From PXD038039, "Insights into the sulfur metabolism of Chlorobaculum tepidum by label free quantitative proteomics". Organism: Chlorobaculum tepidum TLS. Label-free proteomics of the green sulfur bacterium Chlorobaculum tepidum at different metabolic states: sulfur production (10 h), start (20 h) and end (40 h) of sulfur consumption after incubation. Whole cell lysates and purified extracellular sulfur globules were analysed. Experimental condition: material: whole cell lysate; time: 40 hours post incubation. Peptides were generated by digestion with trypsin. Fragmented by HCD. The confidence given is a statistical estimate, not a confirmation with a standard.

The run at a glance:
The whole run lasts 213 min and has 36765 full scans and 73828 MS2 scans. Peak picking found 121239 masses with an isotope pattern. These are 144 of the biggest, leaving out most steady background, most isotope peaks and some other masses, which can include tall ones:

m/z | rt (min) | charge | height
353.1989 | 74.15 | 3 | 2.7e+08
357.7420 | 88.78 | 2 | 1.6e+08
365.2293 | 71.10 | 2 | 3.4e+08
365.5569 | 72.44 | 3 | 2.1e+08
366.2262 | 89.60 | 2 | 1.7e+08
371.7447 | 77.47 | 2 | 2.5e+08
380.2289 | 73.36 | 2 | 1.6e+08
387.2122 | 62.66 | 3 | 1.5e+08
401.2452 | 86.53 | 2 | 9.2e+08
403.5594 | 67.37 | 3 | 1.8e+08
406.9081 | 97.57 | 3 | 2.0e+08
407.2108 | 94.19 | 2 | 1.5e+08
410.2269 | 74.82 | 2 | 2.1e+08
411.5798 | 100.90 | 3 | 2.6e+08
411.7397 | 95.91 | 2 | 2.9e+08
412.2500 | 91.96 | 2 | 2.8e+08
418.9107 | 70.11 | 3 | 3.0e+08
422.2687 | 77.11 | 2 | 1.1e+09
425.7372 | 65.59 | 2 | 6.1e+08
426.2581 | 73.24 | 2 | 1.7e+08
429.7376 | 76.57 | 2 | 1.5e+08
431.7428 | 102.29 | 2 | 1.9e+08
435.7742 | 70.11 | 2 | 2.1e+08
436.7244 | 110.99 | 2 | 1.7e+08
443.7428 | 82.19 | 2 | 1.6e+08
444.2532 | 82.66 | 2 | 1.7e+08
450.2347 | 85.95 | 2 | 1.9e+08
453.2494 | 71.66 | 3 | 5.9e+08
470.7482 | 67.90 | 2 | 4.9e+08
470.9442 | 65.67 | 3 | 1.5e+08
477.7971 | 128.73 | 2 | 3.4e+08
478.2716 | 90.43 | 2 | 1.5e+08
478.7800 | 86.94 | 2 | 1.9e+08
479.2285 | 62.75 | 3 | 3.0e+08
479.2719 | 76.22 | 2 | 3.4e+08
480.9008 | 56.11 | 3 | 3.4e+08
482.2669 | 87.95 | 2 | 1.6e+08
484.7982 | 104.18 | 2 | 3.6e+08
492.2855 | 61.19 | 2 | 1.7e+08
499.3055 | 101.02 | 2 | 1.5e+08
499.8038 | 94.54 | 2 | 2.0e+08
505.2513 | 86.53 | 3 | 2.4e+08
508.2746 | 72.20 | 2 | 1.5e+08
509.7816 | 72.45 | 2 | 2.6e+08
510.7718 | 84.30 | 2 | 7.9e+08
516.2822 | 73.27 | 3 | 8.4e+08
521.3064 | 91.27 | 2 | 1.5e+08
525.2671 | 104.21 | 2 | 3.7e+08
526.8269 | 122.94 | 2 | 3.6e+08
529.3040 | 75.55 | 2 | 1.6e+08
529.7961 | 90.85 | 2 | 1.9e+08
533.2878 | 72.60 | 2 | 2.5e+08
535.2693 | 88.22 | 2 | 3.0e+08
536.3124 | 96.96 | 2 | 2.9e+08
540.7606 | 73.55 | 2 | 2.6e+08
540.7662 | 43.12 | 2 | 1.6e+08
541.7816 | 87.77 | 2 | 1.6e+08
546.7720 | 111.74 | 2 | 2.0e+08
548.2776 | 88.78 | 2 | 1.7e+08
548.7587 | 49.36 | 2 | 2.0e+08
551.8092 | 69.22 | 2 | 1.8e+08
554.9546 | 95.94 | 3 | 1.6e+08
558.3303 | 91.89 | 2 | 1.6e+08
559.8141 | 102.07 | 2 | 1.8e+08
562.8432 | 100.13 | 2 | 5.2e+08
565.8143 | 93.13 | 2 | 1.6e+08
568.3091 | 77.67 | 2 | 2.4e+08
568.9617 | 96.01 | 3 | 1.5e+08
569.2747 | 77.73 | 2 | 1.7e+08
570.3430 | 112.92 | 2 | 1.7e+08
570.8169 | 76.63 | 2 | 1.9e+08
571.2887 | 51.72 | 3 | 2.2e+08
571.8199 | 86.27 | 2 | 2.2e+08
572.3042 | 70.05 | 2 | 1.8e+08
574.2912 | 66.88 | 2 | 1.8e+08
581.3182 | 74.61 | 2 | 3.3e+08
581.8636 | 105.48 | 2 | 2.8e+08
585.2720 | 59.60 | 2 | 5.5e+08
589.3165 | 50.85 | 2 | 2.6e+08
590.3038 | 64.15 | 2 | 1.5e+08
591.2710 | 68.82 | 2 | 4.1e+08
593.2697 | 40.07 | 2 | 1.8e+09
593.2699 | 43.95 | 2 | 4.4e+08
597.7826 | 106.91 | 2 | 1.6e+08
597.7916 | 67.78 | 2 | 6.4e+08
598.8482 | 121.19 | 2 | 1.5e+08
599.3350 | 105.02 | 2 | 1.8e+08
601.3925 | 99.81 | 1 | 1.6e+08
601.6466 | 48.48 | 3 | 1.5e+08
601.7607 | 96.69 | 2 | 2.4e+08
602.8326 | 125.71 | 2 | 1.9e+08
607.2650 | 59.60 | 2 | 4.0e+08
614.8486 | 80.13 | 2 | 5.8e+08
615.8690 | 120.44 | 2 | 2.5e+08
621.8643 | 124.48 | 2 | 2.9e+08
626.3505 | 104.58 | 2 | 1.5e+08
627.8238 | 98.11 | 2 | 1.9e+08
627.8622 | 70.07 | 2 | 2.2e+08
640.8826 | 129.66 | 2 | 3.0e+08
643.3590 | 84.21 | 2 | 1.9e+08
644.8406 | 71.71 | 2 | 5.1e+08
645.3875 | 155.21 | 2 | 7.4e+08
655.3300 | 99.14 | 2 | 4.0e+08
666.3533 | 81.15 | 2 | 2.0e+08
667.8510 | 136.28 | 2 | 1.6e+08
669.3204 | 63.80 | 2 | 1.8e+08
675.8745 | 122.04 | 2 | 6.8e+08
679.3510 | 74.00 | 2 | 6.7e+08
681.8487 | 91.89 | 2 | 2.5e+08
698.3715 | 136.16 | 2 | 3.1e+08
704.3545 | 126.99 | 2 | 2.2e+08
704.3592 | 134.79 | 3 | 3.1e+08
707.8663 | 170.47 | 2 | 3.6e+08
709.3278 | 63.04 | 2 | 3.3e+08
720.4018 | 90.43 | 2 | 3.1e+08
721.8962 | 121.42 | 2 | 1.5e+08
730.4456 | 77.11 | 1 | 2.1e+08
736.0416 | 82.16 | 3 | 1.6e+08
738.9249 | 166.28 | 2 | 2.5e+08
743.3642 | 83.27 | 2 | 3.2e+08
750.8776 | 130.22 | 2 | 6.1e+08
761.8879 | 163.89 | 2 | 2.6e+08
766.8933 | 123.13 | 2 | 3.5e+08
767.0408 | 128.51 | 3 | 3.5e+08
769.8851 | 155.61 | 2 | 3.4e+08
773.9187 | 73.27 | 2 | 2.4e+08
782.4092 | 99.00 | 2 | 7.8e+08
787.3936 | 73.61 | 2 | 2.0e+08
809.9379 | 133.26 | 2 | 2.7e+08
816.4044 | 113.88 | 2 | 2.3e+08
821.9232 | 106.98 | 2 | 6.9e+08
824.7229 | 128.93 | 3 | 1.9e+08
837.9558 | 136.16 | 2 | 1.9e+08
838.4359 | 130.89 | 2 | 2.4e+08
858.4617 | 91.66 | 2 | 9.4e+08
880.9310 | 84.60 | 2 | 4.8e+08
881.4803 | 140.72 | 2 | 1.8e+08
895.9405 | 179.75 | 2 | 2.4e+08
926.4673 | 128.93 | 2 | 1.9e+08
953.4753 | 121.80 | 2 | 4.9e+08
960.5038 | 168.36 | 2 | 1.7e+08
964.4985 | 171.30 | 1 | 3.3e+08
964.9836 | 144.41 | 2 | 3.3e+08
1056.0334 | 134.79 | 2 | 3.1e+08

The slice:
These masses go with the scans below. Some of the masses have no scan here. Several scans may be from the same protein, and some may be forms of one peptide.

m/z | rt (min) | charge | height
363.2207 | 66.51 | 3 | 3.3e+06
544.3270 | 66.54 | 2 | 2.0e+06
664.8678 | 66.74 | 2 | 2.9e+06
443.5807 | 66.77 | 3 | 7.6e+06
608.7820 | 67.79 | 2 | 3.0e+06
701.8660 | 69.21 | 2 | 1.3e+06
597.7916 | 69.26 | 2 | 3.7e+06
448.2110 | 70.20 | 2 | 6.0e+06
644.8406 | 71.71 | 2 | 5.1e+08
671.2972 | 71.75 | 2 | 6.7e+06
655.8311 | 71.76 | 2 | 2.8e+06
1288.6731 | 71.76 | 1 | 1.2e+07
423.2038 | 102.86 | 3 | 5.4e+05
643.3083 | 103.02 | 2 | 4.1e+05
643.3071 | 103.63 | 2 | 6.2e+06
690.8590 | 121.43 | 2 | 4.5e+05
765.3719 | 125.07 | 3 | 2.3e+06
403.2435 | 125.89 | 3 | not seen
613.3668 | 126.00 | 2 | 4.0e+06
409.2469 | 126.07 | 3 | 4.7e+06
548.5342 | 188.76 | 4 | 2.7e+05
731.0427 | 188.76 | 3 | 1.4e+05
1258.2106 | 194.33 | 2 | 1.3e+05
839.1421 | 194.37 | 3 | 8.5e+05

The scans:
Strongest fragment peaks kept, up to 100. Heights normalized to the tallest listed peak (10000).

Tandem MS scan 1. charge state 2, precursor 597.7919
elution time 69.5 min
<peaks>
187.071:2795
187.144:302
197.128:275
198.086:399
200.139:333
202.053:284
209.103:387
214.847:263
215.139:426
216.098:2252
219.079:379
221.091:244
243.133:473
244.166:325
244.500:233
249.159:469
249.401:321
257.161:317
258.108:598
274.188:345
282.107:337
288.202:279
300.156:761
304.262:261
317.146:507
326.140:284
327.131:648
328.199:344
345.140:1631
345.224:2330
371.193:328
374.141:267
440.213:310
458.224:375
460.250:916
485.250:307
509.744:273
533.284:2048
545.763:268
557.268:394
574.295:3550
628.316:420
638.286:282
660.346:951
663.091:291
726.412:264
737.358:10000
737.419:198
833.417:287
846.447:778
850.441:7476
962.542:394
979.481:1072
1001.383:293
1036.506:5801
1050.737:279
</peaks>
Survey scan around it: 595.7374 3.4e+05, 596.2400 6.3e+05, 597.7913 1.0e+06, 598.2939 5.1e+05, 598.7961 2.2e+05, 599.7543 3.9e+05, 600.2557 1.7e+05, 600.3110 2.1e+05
Possible identities:
  SAGELYNDAVR, confident, 99%
From: Chlorosome protein C (csmC, Q46367)
Annotation: 737.358 -> y6, 850.441 -> y7, 1036.506 -> y9, 574.295 -> y5, 187.071 -> int GE, 345.224 -> y3, 216.098 -> b3, 345.140 -> b4, 979.481 -> y8, 460.250 -> y4, 300.156 -> int GEL, 327.131 -> b4-H2O, 258.108 -> int AGE, 317.146 -> a4, 243.133 -> int EL, 215.139 -> int EL-CO, 198.086 -> b3-H2O, 557.268 -> y5-NH3, 458.224 -> b5, 274.188 -> y2, 328.199 -> y3-NH3, 371.193 -> int AGEL, 257.161 -> y2-NH3, 440.213 -> b5-H2O, 833.417 -> y7-NH3, 545.763 -> y10-NH3++

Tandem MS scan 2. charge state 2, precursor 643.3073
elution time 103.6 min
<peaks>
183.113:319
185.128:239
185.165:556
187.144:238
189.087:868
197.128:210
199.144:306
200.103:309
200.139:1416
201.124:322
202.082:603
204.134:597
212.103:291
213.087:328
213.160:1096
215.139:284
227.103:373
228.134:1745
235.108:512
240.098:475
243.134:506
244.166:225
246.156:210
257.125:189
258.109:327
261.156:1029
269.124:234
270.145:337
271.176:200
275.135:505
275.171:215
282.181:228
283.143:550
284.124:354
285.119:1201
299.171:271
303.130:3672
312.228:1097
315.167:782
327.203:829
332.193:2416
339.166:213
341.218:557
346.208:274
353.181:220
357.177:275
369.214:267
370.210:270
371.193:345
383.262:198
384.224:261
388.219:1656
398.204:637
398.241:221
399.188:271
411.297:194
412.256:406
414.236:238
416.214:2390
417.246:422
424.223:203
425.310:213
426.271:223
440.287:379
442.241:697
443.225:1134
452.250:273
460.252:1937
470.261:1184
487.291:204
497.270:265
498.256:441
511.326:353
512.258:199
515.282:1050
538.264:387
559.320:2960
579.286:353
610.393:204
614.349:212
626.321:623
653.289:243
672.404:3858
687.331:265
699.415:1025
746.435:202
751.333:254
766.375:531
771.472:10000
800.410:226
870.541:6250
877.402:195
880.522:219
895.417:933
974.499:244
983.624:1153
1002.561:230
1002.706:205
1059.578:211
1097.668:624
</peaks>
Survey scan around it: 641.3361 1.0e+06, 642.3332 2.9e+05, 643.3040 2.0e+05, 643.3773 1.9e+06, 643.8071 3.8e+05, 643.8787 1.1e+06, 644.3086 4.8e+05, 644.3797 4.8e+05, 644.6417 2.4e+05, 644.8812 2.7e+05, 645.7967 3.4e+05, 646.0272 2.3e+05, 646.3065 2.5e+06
Possible identities:
  DFKELDFTDR, probable, 90%
From: Chlorosome protein C (csmC, Q46367)
Annotation: 895.417 -> b7, 766.375 -> y6, 235.108 -> a2, 538.264 -> y4, 653.289 -> y5, 512.258 -> y8++, 877.402 -> b7-H2O
Probable co-eluting peptide: TSNLVVIVQAGGK (2+, m/z 643.38): 189.087 -> b2, 204.134 -> y2, 261.156 -> y3, 303.130 -> b3, 332.193 -> y4, 416.214 -> b4, 460.252 -> y5, 515.282 -> b5, 559.320 -> y6, 614.349 -> b6, 672.404 -> y7, 771.472 -> y8, 870.541 -> y9, 983.624 -> y10, 1097.668 -> y11

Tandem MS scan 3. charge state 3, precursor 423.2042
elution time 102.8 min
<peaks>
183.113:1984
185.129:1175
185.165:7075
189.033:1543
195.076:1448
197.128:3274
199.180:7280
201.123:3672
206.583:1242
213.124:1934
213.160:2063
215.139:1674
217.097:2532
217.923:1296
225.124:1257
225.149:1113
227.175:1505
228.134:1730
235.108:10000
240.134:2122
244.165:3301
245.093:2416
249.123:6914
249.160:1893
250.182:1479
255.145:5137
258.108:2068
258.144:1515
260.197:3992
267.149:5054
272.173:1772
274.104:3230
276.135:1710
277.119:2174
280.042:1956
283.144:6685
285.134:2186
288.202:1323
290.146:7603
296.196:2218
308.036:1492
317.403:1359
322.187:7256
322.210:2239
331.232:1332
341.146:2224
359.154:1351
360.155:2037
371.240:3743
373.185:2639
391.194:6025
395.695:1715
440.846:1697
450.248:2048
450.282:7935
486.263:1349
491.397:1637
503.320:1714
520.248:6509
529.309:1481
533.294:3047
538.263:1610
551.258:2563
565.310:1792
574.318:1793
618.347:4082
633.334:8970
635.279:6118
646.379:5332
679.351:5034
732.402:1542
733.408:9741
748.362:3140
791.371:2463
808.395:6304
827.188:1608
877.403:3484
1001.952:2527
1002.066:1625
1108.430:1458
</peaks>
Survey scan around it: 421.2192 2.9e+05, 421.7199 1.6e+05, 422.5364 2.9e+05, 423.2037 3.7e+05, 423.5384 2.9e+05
Against scan 2, this peptide measures about 18.01 Da lighter. Recurring here: that scan's y4. Moved by the same mass: that scan's b7 to 877.403, y5 to 635.279, y6 to 748.362.
Possible identities:
  DFKELD[-18.0106]FTDR, probable, 85%
  none of these, unlikely, 15%
From: Chlorosome protein C (csmC, Q46367)
Annotation: 235.108 -> a2, 633.334 -> b5, 290.146 -> y2, 520.248 -> b4, 635.279 -> y5, 391.194 -> b3, 877.403 -> b7, 748.362 -> y6, 373.185 -> b3-H2O, 245.093 -> b2-H2O, 538.263 -> y4

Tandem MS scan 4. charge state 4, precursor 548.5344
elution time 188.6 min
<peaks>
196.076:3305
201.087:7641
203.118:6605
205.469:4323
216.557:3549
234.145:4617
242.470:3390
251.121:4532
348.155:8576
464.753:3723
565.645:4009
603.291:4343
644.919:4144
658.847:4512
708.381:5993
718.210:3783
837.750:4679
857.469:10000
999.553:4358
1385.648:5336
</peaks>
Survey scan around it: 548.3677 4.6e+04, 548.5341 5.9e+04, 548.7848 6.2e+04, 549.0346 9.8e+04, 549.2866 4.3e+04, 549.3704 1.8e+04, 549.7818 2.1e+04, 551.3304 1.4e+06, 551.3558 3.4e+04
Possible identities:
  AEFMPSLVETLKEIMTHSK, probable, 90%
From: Heterodisulfide reductase, putative (CT0868, Q8KE24)
Annotation: 348.155 -> b3, 201.087 -> b2, 708.381 -> y12++, 234.145 -> y2, 658.847 -> y11++, 603.291 -> y5

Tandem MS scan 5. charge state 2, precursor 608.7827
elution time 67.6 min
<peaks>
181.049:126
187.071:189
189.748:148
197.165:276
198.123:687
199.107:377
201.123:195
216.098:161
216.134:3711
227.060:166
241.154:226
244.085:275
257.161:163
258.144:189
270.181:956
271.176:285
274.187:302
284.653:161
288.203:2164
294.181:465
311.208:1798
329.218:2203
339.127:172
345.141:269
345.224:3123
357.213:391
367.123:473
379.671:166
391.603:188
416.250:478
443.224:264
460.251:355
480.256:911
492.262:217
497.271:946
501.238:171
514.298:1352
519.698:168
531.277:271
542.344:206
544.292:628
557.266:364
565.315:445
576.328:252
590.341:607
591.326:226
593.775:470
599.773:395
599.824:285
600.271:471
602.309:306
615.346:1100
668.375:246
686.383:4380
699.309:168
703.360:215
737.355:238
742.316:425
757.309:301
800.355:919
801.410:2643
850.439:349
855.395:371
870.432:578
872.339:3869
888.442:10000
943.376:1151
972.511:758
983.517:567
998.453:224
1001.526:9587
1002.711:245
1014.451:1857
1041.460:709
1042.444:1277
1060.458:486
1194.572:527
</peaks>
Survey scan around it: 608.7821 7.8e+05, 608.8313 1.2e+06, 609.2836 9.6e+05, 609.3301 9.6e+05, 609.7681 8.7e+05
Compared with scan 1, the neutral mass is about 21.98 Da heavier. The peaks in common include scan 1's b3, y2, y3, y4, y6 and y7. Moved by the same mass: scan 1's b4 to 367.123.
Possible identities:
  SAGELYNDAVR, carrying a sodium ion in place of a proton (+21.982 Da) at an undetermined site, probable, 90%
From: Chlorosome protein C (csmC, Q46367)
Annotation: 872.339 -> b8, 345.224 -> y3, 1014.451 -> a10, 1042.444 -> b10, 943.376 -> b9, 1041.460 -> y9-NH3, 367.123 -> b4, 600.271 -> p-NH3++, 599.773 -> p-H2O++, 557.266 -> y5-NH3, 460.251 -> y4, 850.439 -> y7, 274.187 -> y2, 757.309 -> b7, 443.224 -> y4-NH3, 737.355 -> y6, 339.127 -> a4, 501.238 -> y8++, 257.161 -> y2-NH3, 216.098 -> b3

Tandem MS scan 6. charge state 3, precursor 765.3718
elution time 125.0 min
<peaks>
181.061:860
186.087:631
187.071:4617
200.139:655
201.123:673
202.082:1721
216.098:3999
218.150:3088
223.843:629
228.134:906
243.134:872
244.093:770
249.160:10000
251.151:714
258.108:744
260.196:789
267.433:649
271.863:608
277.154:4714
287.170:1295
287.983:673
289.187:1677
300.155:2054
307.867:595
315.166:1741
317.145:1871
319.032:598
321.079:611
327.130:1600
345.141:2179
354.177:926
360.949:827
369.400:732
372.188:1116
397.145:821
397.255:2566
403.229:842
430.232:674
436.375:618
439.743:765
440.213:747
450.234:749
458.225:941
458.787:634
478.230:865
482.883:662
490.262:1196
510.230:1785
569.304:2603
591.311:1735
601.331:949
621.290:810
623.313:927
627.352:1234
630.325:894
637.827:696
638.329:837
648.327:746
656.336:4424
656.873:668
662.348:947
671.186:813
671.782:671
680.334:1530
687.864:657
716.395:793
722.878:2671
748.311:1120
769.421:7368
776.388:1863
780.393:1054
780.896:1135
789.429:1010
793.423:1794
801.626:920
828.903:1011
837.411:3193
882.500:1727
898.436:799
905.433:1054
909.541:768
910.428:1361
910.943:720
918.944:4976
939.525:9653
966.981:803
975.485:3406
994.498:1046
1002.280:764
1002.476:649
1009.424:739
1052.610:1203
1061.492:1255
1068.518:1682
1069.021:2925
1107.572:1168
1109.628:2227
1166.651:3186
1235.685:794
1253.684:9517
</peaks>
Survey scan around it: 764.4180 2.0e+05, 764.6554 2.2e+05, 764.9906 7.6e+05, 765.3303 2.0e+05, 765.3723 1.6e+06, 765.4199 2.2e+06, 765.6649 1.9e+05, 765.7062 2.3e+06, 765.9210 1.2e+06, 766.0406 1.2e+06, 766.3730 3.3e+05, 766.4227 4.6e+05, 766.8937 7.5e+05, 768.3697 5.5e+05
Relative to scan 1, this peptide measures about 1099.52 Da heavier. The peaks in common include that scan's b3, b4 and b5.
Possible identities:
  SAGELYNDAVRNVENATSNAAK, confident, 99%
From: Chlorosome protein C (csmC, Q46367)
Annotation: 918.944 -> y17++, 216.098 -> b3, 975.485 -> y18++, 837.411 -> y16++, 218.150 -> y2, 1069.021 -> y20++ 13C, 722.878 -> y14++, 345.141 -> b4, 300.155 -> int GEL, 317.145 -> a4, 776.388 -> y8, 591.311 -> y6, 1068.518 -> y20++, 289.187 -> y3, 327.130 -> b4-H2O, 910.428 -> y17-NH3++, 490.262 -> y5, 780.896 -> y15++ 13C, 780.393 -> y15++, 905.433 -> y9, 828.903 -> y16-NH3++, 662.348 -> y7, 458.225 -> b5, 403.229 -> y4, 638.329 -> y12++ 13C, 621.290 -> b6, 966.981 -> y18-NH3++, 440.213 -> b5-H2O, 258.108 -> int AGE, 637.827 -> y12++, 430.232 -> a5, 201.123 -> y2-NH3, 200.139 -> y2-H2O

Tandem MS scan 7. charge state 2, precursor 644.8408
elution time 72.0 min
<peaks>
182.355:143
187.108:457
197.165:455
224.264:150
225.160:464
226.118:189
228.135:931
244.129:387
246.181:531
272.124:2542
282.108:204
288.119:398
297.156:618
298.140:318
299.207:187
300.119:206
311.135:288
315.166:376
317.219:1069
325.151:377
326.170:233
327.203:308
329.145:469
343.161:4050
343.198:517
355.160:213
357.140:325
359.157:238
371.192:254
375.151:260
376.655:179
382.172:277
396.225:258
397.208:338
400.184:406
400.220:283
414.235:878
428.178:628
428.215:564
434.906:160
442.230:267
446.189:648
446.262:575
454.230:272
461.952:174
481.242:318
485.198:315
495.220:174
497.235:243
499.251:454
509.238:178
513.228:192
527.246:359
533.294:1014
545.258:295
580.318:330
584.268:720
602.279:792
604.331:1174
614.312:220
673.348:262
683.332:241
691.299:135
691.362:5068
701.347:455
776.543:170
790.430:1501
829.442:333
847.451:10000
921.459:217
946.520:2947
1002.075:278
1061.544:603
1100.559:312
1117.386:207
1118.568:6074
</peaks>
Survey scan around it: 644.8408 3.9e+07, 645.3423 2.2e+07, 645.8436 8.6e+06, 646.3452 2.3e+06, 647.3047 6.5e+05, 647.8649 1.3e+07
Possible identities:
  AVGDVGVSASEAVK, confident, 99%
From: Chlorosome protein C (csmC, Q46367)
Annotation: 847.451 -> y9, 1118.568 -> y12, 691.362 -> y7, 343.161 -> b4, 946.520 -> y10, 272.124 -> int VGD, 790.430 -> y8, 604.331 -> y6, 317.219 -> y3, 533.294 -> y5, 228.135 -> b3, 414.235 -> a5, 1061.544 -> y11, 446.262 -> y4, 246.181 -> y2, 343.198 -> int VGVS, 329.145 -> int GDVG, 187.108 -> int VS, 499.251 -> b6, 288.119 -> int ASE, 244.129 -> int GVS, 325.151 -> b4-H2O, 315.166 -> a4, 829.442 -> y9-H2O, 481.242 -> b6-H2O, 1100.559 -> y12-H2O, 442.230 -> b5, 673.348 -> y7-H2O, 375.151 -> int SASE, 371.192 -> int VGDV, 359.157 -> int ASEA, 226.118 -> int GVS-H2O, 299.207 -> y3-H2O

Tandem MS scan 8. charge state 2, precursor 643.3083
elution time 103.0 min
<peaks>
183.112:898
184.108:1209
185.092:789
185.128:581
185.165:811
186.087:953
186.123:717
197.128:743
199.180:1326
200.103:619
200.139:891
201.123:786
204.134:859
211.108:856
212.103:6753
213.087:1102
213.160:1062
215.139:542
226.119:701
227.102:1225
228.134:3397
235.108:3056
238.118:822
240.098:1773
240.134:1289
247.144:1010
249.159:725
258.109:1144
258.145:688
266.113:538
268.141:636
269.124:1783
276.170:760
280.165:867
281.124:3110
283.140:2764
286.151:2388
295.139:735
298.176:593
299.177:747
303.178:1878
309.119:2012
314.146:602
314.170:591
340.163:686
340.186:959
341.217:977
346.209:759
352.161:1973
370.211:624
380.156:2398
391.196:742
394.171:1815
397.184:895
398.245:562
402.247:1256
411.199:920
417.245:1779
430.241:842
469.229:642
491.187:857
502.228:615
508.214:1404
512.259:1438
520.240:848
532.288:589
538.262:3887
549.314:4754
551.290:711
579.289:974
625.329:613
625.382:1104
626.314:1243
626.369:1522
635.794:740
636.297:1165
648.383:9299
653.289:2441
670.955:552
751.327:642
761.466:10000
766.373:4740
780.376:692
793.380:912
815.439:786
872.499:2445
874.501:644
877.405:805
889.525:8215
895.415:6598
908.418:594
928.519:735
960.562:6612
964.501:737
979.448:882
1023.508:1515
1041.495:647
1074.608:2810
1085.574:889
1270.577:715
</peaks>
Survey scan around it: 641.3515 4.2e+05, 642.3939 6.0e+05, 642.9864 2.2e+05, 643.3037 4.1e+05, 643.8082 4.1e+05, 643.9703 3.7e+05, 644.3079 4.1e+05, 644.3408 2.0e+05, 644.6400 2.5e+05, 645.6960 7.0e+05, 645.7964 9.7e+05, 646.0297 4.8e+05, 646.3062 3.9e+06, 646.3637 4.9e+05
Same precursor as scan 2. Recurring here: that scan's b7, y4, y5, y6 and y8++.
Possible identities:
  DFKELDFTDR, confident, 99%
From: Chlorosome protein C (csmC, Q46367)
Annotation: 895.415 -> b7, 766.373 -> y6, 538.262 -> y4, 235.108 -> a2, 653.289 -> y5, 1023.508 -> y8, 512.259 -> y8++, 979.448 -> b8-NH3, 520.240 -> b4, 877.405 -> b7-H2O, 391.196 -> b3, 502.228 -> b4-H2O

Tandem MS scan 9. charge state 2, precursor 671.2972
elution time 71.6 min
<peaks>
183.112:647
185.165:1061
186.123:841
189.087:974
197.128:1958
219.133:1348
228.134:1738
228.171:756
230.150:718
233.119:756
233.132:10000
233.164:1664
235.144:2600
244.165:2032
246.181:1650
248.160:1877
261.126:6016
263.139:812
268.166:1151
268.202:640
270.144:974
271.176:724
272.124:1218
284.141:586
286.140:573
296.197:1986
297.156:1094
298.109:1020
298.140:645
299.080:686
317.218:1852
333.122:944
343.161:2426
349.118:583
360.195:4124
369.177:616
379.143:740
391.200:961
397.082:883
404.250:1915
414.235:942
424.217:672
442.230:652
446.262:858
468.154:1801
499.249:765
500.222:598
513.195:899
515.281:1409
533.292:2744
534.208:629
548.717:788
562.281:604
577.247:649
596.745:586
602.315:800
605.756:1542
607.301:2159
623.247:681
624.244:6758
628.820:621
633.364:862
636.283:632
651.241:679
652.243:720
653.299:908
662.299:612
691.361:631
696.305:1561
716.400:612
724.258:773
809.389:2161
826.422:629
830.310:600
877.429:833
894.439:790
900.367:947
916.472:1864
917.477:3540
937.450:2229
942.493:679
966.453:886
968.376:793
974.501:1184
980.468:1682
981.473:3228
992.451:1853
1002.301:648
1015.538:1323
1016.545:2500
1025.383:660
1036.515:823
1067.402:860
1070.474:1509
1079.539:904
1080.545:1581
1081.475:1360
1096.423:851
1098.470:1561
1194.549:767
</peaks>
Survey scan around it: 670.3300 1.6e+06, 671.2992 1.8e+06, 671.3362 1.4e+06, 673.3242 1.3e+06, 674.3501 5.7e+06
Possible identities: none found

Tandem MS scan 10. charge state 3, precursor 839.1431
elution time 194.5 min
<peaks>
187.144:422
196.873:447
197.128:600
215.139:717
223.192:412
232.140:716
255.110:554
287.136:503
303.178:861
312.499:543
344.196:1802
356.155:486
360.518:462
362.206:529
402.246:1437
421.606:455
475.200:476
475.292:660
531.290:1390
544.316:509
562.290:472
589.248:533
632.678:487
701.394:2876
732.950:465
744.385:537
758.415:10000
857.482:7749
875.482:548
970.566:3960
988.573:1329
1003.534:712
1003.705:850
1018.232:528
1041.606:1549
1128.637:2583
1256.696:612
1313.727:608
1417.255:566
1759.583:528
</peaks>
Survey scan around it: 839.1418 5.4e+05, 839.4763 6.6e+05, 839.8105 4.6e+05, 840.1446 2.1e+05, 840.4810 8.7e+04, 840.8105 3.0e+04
Possible identities:
  LTFLAESLLLTGQSAIVGGLEVAGR, confident, 99%
From: Chlorosome protein C (csmC, Q46367)
Annotation: 758.415 -> y8, 857.482 -> y9, 970.566 -> y10, 701.394 -> y7, 1128.637 -> y12, 344.196 -> b3-H2O, 1041.606 -> y11, 402.246 -> y4, 531.290 -> y5, 988.573 -> b9, 303.178 -> y3, 215.139 -> b2, 232.140 -> y2, 475.292 -> b4, 1256.696 -> y13, 1313.727 -> y14, 197.128 -> b2-H2O, 875.482 -> b8, 744.385 -> b7-H2O, 362.206 -> b3, 287.136 -> int TGQ, 187.144 -> a2

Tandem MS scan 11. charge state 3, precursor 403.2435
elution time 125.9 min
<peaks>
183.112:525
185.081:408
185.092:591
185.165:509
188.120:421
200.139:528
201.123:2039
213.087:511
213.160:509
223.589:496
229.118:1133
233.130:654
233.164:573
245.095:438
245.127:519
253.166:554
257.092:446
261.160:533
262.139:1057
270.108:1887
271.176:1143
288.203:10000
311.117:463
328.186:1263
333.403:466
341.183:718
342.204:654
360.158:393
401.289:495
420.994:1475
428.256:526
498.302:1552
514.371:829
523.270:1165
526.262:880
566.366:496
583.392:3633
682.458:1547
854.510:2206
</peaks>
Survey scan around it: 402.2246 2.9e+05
Possible identities:
  GAKPGDVLS[-18.0106]ILR, possible, 40%
  none of these, possible, 60%
From: Heterodisulfide reductase, putative (CT0868, Q8KE24), if the peptide is right
Annotation: 288.203 -> y2, 583.392 -> y5, 854.510 -> y8, 270.108 -> int PGD, 682.458 -> y6, 328.186 -> int DVL, 271.176 -> y2-NH3, 526.262 -> b6, 200.139 -> int AK, 183.112 -> int LS[-18.0106], 185.165 -> int VL-CO, 213.160 -> int VL, 566.366 -> y5-NH3, 401.289 -> y3

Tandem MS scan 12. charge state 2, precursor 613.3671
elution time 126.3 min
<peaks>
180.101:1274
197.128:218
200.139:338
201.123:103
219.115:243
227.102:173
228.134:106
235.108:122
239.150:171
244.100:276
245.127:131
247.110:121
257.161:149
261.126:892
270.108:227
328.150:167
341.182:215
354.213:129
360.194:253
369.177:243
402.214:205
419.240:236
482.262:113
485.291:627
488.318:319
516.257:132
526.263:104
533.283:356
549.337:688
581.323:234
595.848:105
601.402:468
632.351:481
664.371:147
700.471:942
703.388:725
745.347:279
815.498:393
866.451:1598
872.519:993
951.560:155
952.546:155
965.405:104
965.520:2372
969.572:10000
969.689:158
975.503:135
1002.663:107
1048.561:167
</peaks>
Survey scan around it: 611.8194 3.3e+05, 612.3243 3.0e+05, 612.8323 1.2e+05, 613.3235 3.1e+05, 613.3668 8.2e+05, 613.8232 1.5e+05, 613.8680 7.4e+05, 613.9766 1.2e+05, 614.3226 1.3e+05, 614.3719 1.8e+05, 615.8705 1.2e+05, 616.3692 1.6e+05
Possible identities:
  GAKPGDVLSILR, confident, 99%
From: Heterodisulfide reductase, putative (CT0868, Q8KE24)
Annotation: 969.572 -> y9, 872.519 -> y8, 700.471 -> y6, 549.337 -> y10++, 485.291 -> y9++, 601.402 -> y5, 815.498 -> y7, 200.139 -> int AK, 488.318 -> y4, 369.177 -> int PGDV, 270.108 -> int PGD, 239.150 -> b3-H2O, 952.546 -> y9-NH3, 951.560 -> y9-H2O, 257.161 -> b3, 354.213 -> b4, 482.262 -> int PGDVL, 526.263 -> b6, 201.123 -> int LS
Probable co-eluting peptide: IM[+15.9949]VYAVNPFR (2+, m/z 613.32): 261.126 -> b2, 360.194 -> b3, 419.240 -> y3, 533.283 -> y4, 632.351 -> y5, 703.388 -> y6, 866.451 -> y7, 965.520 -> y8

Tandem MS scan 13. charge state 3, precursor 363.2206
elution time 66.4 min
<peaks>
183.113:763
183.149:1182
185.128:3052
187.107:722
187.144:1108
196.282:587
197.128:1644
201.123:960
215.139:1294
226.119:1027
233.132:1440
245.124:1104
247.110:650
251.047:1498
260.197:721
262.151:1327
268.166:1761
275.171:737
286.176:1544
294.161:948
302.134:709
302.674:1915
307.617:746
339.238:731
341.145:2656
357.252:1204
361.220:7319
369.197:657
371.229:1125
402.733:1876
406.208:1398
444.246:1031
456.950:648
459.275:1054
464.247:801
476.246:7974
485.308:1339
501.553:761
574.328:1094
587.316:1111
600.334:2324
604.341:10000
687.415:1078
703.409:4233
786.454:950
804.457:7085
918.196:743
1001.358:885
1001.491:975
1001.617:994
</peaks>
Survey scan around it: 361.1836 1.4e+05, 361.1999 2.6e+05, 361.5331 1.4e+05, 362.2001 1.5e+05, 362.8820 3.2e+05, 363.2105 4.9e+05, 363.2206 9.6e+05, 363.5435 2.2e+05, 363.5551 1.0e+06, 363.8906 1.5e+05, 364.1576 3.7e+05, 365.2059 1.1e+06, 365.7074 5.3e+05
Possible identities:
  VAITVKDVSR, confident, 99%
From: Chlorosome protein C (csmC, Q46367)
Annotation: 604.341 -> y5, 476.246 -> y4, 361.220 -> y3, 804.457 -> y7, 703.409 -> y6, 185.128 -> int AI, 302.674 -> y5++, 402.733 -> y7++, 268.166 -> int AIT-H2O, 197.128 -> int IT-H2O, 286.176 -> int AIT, 262.151 -> y2, 215.139 -> int IT, 587.316 -> y5-NH3, 187.144 -> int IT-CO, 245.124 -> y2-NH3, 459.275 -> y8++, 444.246 -> int TVKD, 201.123 -> int TV, 786.454 -> y7-H2O, 294.161 -> y5-NH3++, 183.113 -> int TV-H2O, 187.107 -> int VS, 302.134 -> int DVS

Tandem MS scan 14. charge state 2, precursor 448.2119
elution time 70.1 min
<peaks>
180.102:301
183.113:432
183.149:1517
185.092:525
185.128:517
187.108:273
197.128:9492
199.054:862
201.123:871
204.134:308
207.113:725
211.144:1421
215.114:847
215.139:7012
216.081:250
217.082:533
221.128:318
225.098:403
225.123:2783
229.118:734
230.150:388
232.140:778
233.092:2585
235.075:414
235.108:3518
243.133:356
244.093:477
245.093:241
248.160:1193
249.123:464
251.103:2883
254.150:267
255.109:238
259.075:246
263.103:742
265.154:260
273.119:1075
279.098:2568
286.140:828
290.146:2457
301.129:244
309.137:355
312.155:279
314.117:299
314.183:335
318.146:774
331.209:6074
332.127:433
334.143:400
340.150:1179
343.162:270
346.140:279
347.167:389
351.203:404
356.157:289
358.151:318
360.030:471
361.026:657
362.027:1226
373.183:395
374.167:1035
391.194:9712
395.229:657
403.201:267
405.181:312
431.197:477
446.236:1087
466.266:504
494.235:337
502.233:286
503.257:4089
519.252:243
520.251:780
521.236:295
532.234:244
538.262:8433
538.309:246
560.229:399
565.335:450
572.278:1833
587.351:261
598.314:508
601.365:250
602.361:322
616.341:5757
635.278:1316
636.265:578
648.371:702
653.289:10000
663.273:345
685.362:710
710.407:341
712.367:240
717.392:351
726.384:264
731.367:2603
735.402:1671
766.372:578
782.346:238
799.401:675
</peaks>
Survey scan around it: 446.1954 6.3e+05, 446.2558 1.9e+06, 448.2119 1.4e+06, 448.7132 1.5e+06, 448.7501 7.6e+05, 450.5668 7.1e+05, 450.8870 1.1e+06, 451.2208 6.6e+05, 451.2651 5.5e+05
Compared with scan 2, the neutral mass is about 390.19 Da lighter. The peaks in common include scan 2's y4, y5 and y6.
Possible identities:
  ELDFTDR, confident, 99%
From: Chlorosome protein C (csmC, Q46367)
Annotation: 653.289 -> y5, 391.194 -> y3, 538.262 -> y4, 215.139 -> a2, 225.123 -> b2-H2O, 290.146 -> y2, 635.278 -> y5-H2O, 340.150 -> b3-H2O, 273.119 -> y2-NH3, 374.167 -> y3-NH3, 520.251 -> y4-H2O, 318.146 -> y5-H2O++, 636.265 -> y5-NH3, 766.372 -> y6, 373.183 -> y3-H2O, 243.133 -> b2, 521.236 -> y4-NH3
Probable co-eluting peptide: YDLGDVGR (2+, m/z 447.72): 232.140 -> y2, 279.098 -> b2, 331.209 -> y3, 446.236 -> y4, 503.257 -> y5, 616.341 -> y6, 731.367 -> y7

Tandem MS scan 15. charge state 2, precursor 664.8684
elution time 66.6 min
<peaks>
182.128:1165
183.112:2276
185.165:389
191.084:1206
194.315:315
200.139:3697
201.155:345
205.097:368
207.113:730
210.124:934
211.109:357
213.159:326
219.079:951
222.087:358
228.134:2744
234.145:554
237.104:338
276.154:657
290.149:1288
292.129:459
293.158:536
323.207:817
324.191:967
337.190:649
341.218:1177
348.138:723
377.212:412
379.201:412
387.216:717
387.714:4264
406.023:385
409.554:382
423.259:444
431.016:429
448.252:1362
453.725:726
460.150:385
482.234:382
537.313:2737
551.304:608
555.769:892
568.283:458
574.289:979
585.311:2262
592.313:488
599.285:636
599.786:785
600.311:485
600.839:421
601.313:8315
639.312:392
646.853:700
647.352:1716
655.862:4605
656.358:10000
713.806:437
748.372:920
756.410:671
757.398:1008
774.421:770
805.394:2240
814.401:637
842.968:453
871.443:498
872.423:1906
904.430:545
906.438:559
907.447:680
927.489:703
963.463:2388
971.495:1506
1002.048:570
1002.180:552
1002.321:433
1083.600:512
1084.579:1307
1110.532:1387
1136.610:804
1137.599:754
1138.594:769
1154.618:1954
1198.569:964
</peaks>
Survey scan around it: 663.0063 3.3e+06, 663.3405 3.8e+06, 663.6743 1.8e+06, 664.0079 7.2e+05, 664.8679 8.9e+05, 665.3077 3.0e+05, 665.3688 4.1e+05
Possible identities:
  QVLVDTAGRVDR, confident, 99%
From: Large ribosomal subunit protein bL31 (rpmE, Q8KC50)
Annotation: 656.358 -> b6, 655.862 -> p-H2O++, 387.714 -> y7++, 200.139 -> a2, 228.134 -> b2, 585.311 -> y5-NH3, 1154.618 -> b11, 872.423 -> y8-NH3, 971.495 -> y9-NH3, 1084.579 -> y10-NH3, 290.149 -> y2, 341.218 -> b3, 757.398 -> y7-NH3, 324.191 -> b3-NH3, 210.124 -> b2-H2O, 323.207 -> b3-H2O, 1136.610 -> b11-H2O, 774.421 -> y7, 1138.594 -> b11-NH3 13C, 1137.599 -> b11-NH3, 756.410 -> y7-H2O, 337.190 -> y6++, 551.304 -> y10++, 871.443 -> y8-H2O, 423.259 -> b4-NH3, 600.839 -> y11++, 379.201 -> y7-NH3++, 185.165 -> int VL-CO, 211.109 -> b2-NH3, 213.159 -> int VL

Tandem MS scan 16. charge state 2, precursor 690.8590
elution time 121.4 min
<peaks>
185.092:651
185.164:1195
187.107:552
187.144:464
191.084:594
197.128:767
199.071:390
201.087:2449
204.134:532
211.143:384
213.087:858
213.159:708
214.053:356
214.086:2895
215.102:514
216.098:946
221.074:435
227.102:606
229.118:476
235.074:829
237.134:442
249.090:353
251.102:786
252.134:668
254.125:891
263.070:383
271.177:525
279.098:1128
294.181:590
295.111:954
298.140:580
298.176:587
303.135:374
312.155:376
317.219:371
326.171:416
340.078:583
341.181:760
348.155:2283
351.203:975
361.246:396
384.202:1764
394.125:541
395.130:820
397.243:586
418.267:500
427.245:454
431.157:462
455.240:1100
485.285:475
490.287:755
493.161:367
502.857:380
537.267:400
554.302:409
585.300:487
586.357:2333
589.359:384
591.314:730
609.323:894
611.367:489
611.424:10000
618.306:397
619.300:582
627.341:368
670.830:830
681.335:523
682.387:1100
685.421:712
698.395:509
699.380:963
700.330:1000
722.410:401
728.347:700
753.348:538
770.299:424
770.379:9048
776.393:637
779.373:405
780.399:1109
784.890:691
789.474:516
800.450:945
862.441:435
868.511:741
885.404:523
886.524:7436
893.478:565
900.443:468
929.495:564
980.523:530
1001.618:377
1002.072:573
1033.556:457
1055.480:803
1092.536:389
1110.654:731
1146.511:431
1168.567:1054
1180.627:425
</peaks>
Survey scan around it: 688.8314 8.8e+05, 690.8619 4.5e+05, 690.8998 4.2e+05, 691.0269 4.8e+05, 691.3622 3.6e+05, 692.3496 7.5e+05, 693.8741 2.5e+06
Possible identities:
  AEFM[+15.9949]PSLVETLK, confident, 99%
From: Heterodisulfide reductase, putative (CT0868, Q8KE24)
Annotation: 886.524 -> y8, 201.087 -> b2, 348.155 -> b3, 490.287 -> y4, 868.511 -> y8-H2O, 789.474 -> y7, 1033.556 -> y9, 1180.627 -> y10, 361.246 -> y3, 589.359 -> y5

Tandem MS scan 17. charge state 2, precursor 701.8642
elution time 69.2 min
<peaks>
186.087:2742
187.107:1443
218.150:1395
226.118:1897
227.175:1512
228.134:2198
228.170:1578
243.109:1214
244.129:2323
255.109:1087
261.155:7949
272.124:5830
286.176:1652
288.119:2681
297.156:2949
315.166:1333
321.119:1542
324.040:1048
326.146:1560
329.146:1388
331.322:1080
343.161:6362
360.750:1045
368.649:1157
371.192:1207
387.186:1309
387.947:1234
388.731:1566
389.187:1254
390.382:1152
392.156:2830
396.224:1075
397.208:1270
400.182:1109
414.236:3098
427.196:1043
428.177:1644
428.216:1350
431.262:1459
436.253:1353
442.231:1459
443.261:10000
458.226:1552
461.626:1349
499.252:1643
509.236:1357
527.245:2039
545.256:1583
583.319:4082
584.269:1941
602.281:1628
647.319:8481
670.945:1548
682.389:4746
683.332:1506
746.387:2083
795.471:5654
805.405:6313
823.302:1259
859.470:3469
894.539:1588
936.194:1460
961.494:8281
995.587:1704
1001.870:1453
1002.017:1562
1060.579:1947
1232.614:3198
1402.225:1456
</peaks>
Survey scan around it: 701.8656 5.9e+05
Against scan 7, this peptide measures about 114.05 Da heavier. Recurring here: scan 7's b3, b4, b5 and b6. Moved by the same mass: that scan's y3 to 431.262 (y4 here), y7 to 805.405 (y8 here), y9 to 961.494 (y10 here), y12 to 1232.614 (y13 here).
Possible identities:
  AVGDVGVSASEAVKN, confident, 99%
From: Chlorosome protein C (csmC, Q46367)
Annotation: 961.494 -> y10, 261.155 -> y2, 343.161 -> b4, 805.405 -> y8, 272.124 -> int VGD, 1232.614 -> y13, 414.236 -> y4-NH3, 288.119 -> int ASE, 244.129 -> y2-NH3, 228.134 -> b3, 499.252 -> b6, 431.262 -> y4, 442.231 -> b5, 329.146 -> int GDVG, 315.166 -> a4, 387.186 -> int SEAV, 371.192 -> int VGDV

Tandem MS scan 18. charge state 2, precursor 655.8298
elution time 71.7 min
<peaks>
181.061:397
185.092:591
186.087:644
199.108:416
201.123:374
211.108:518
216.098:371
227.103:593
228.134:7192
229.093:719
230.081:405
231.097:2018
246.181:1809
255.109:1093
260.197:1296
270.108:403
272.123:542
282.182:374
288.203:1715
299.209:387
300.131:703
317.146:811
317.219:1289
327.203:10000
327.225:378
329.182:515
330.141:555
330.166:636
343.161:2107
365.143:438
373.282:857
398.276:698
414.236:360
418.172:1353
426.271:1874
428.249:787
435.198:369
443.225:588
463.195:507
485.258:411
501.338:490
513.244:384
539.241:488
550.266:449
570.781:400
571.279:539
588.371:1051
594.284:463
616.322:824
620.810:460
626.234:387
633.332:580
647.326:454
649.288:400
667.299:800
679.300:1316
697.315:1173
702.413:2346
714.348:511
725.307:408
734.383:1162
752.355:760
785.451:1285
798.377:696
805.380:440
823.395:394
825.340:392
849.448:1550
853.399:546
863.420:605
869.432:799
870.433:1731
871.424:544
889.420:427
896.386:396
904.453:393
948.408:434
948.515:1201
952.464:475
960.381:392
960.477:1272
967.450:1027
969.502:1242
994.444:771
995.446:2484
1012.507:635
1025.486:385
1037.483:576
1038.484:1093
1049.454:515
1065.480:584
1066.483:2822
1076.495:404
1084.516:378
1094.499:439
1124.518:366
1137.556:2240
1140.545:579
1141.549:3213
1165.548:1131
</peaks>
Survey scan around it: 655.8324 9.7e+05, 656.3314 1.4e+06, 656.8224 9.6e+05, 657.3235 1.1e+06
Possible identities: unknown

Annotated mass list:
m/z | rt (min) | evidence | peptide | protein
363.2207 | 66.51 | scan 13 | VAITVKDVSR | csmC
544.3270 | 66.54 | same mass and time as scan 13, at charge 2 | VAITVKDVSR | csmC
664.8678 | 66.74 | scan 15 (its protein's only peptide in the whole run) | QVLVDTAGRVDR | rpmE (rests on one peptide)
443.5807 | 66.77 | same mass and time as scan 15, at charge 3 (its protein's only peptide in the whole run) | QVLVDTAGRVDR | rpmE (rests on one peptide)
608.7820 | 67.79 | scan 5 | SAGELYNDAVR and a sodium ion in place of a proton (+21.982 Da), position not fixed by the fragments | csmC
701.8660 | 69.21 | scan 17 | AVGDVGVSASEAVKN | csmC
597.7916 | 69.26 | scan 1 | SAGELYNDAVR | csmC
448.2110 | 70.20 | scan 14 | ELDFTDR | csmC
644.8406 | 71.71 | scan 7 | AVGDVGVSASEAVK | csmC
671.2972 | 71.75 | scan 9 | not assigned | -
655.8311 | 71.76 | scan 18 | not assigned | -
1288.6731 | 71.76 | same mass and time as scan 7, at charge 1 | AVGDVGVSASEAVK | csmC
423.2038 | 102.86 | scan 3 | DFKELD[-18.0106]FTDR | csmC
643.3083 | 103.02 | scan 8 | DFKELDFTDR | csmC
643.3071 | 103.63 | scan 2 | DFKELDFTDR | csmC
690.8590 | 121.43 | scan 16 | AEFM[+15.9949]PSLVETLK | Heterodisulfide reductase, putative (Q8KE24)
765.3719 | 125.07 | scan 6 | SAGELYNDAVRNVENATSNAAK | csmC
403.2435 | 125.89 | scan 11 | GAKPGDVLS[-18.0106]ILR (only a guess) | Heterodisulfide reductase, putative (Q8KE24), if the peptide is right
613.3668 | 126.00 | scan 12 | GAKPGDVLSILR | Heterodisulfide reductase, putative (Q8KE24)
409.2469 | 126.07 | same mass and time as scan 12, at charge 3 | GAKPGDVLSILR | Heterodisulfide reductase, putative (Q8KE24)
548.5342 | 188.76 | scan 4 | AEFMPSLVETLKEIMTHSK | Heterodisulfide reductase, putative (Q8KE24)
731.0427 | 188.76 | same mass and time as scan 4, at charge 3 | AEFMPSLVETLKEIMTHSK | Heterodisulfide reductase, putative (Q8KE24)
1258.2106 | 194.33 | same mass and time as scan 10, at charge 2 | LTFLAESLLLTGQSAIVGGLEVAGR | csmC
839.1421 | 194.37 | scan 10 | LTFLAESLLLTGQSAIVGGLEVAGR | csmC

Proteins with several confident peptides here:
- Scans 1, 2, 3, 5, 6, 7, 8, 10, 13, 14 and 17: 8 peptides of Chlorosome protein C (csmC, Q46367). These scans cover residues 11-45 and 81-127 of its 139 residues.
- Scans 4, 12 and 16: 3 peptides of Heterodisulfide reductase, putative (CT0868, Q8KE24). These scans cover residues 85-96 and 194-212 of its 391 residues. Scan 11 may belong here too.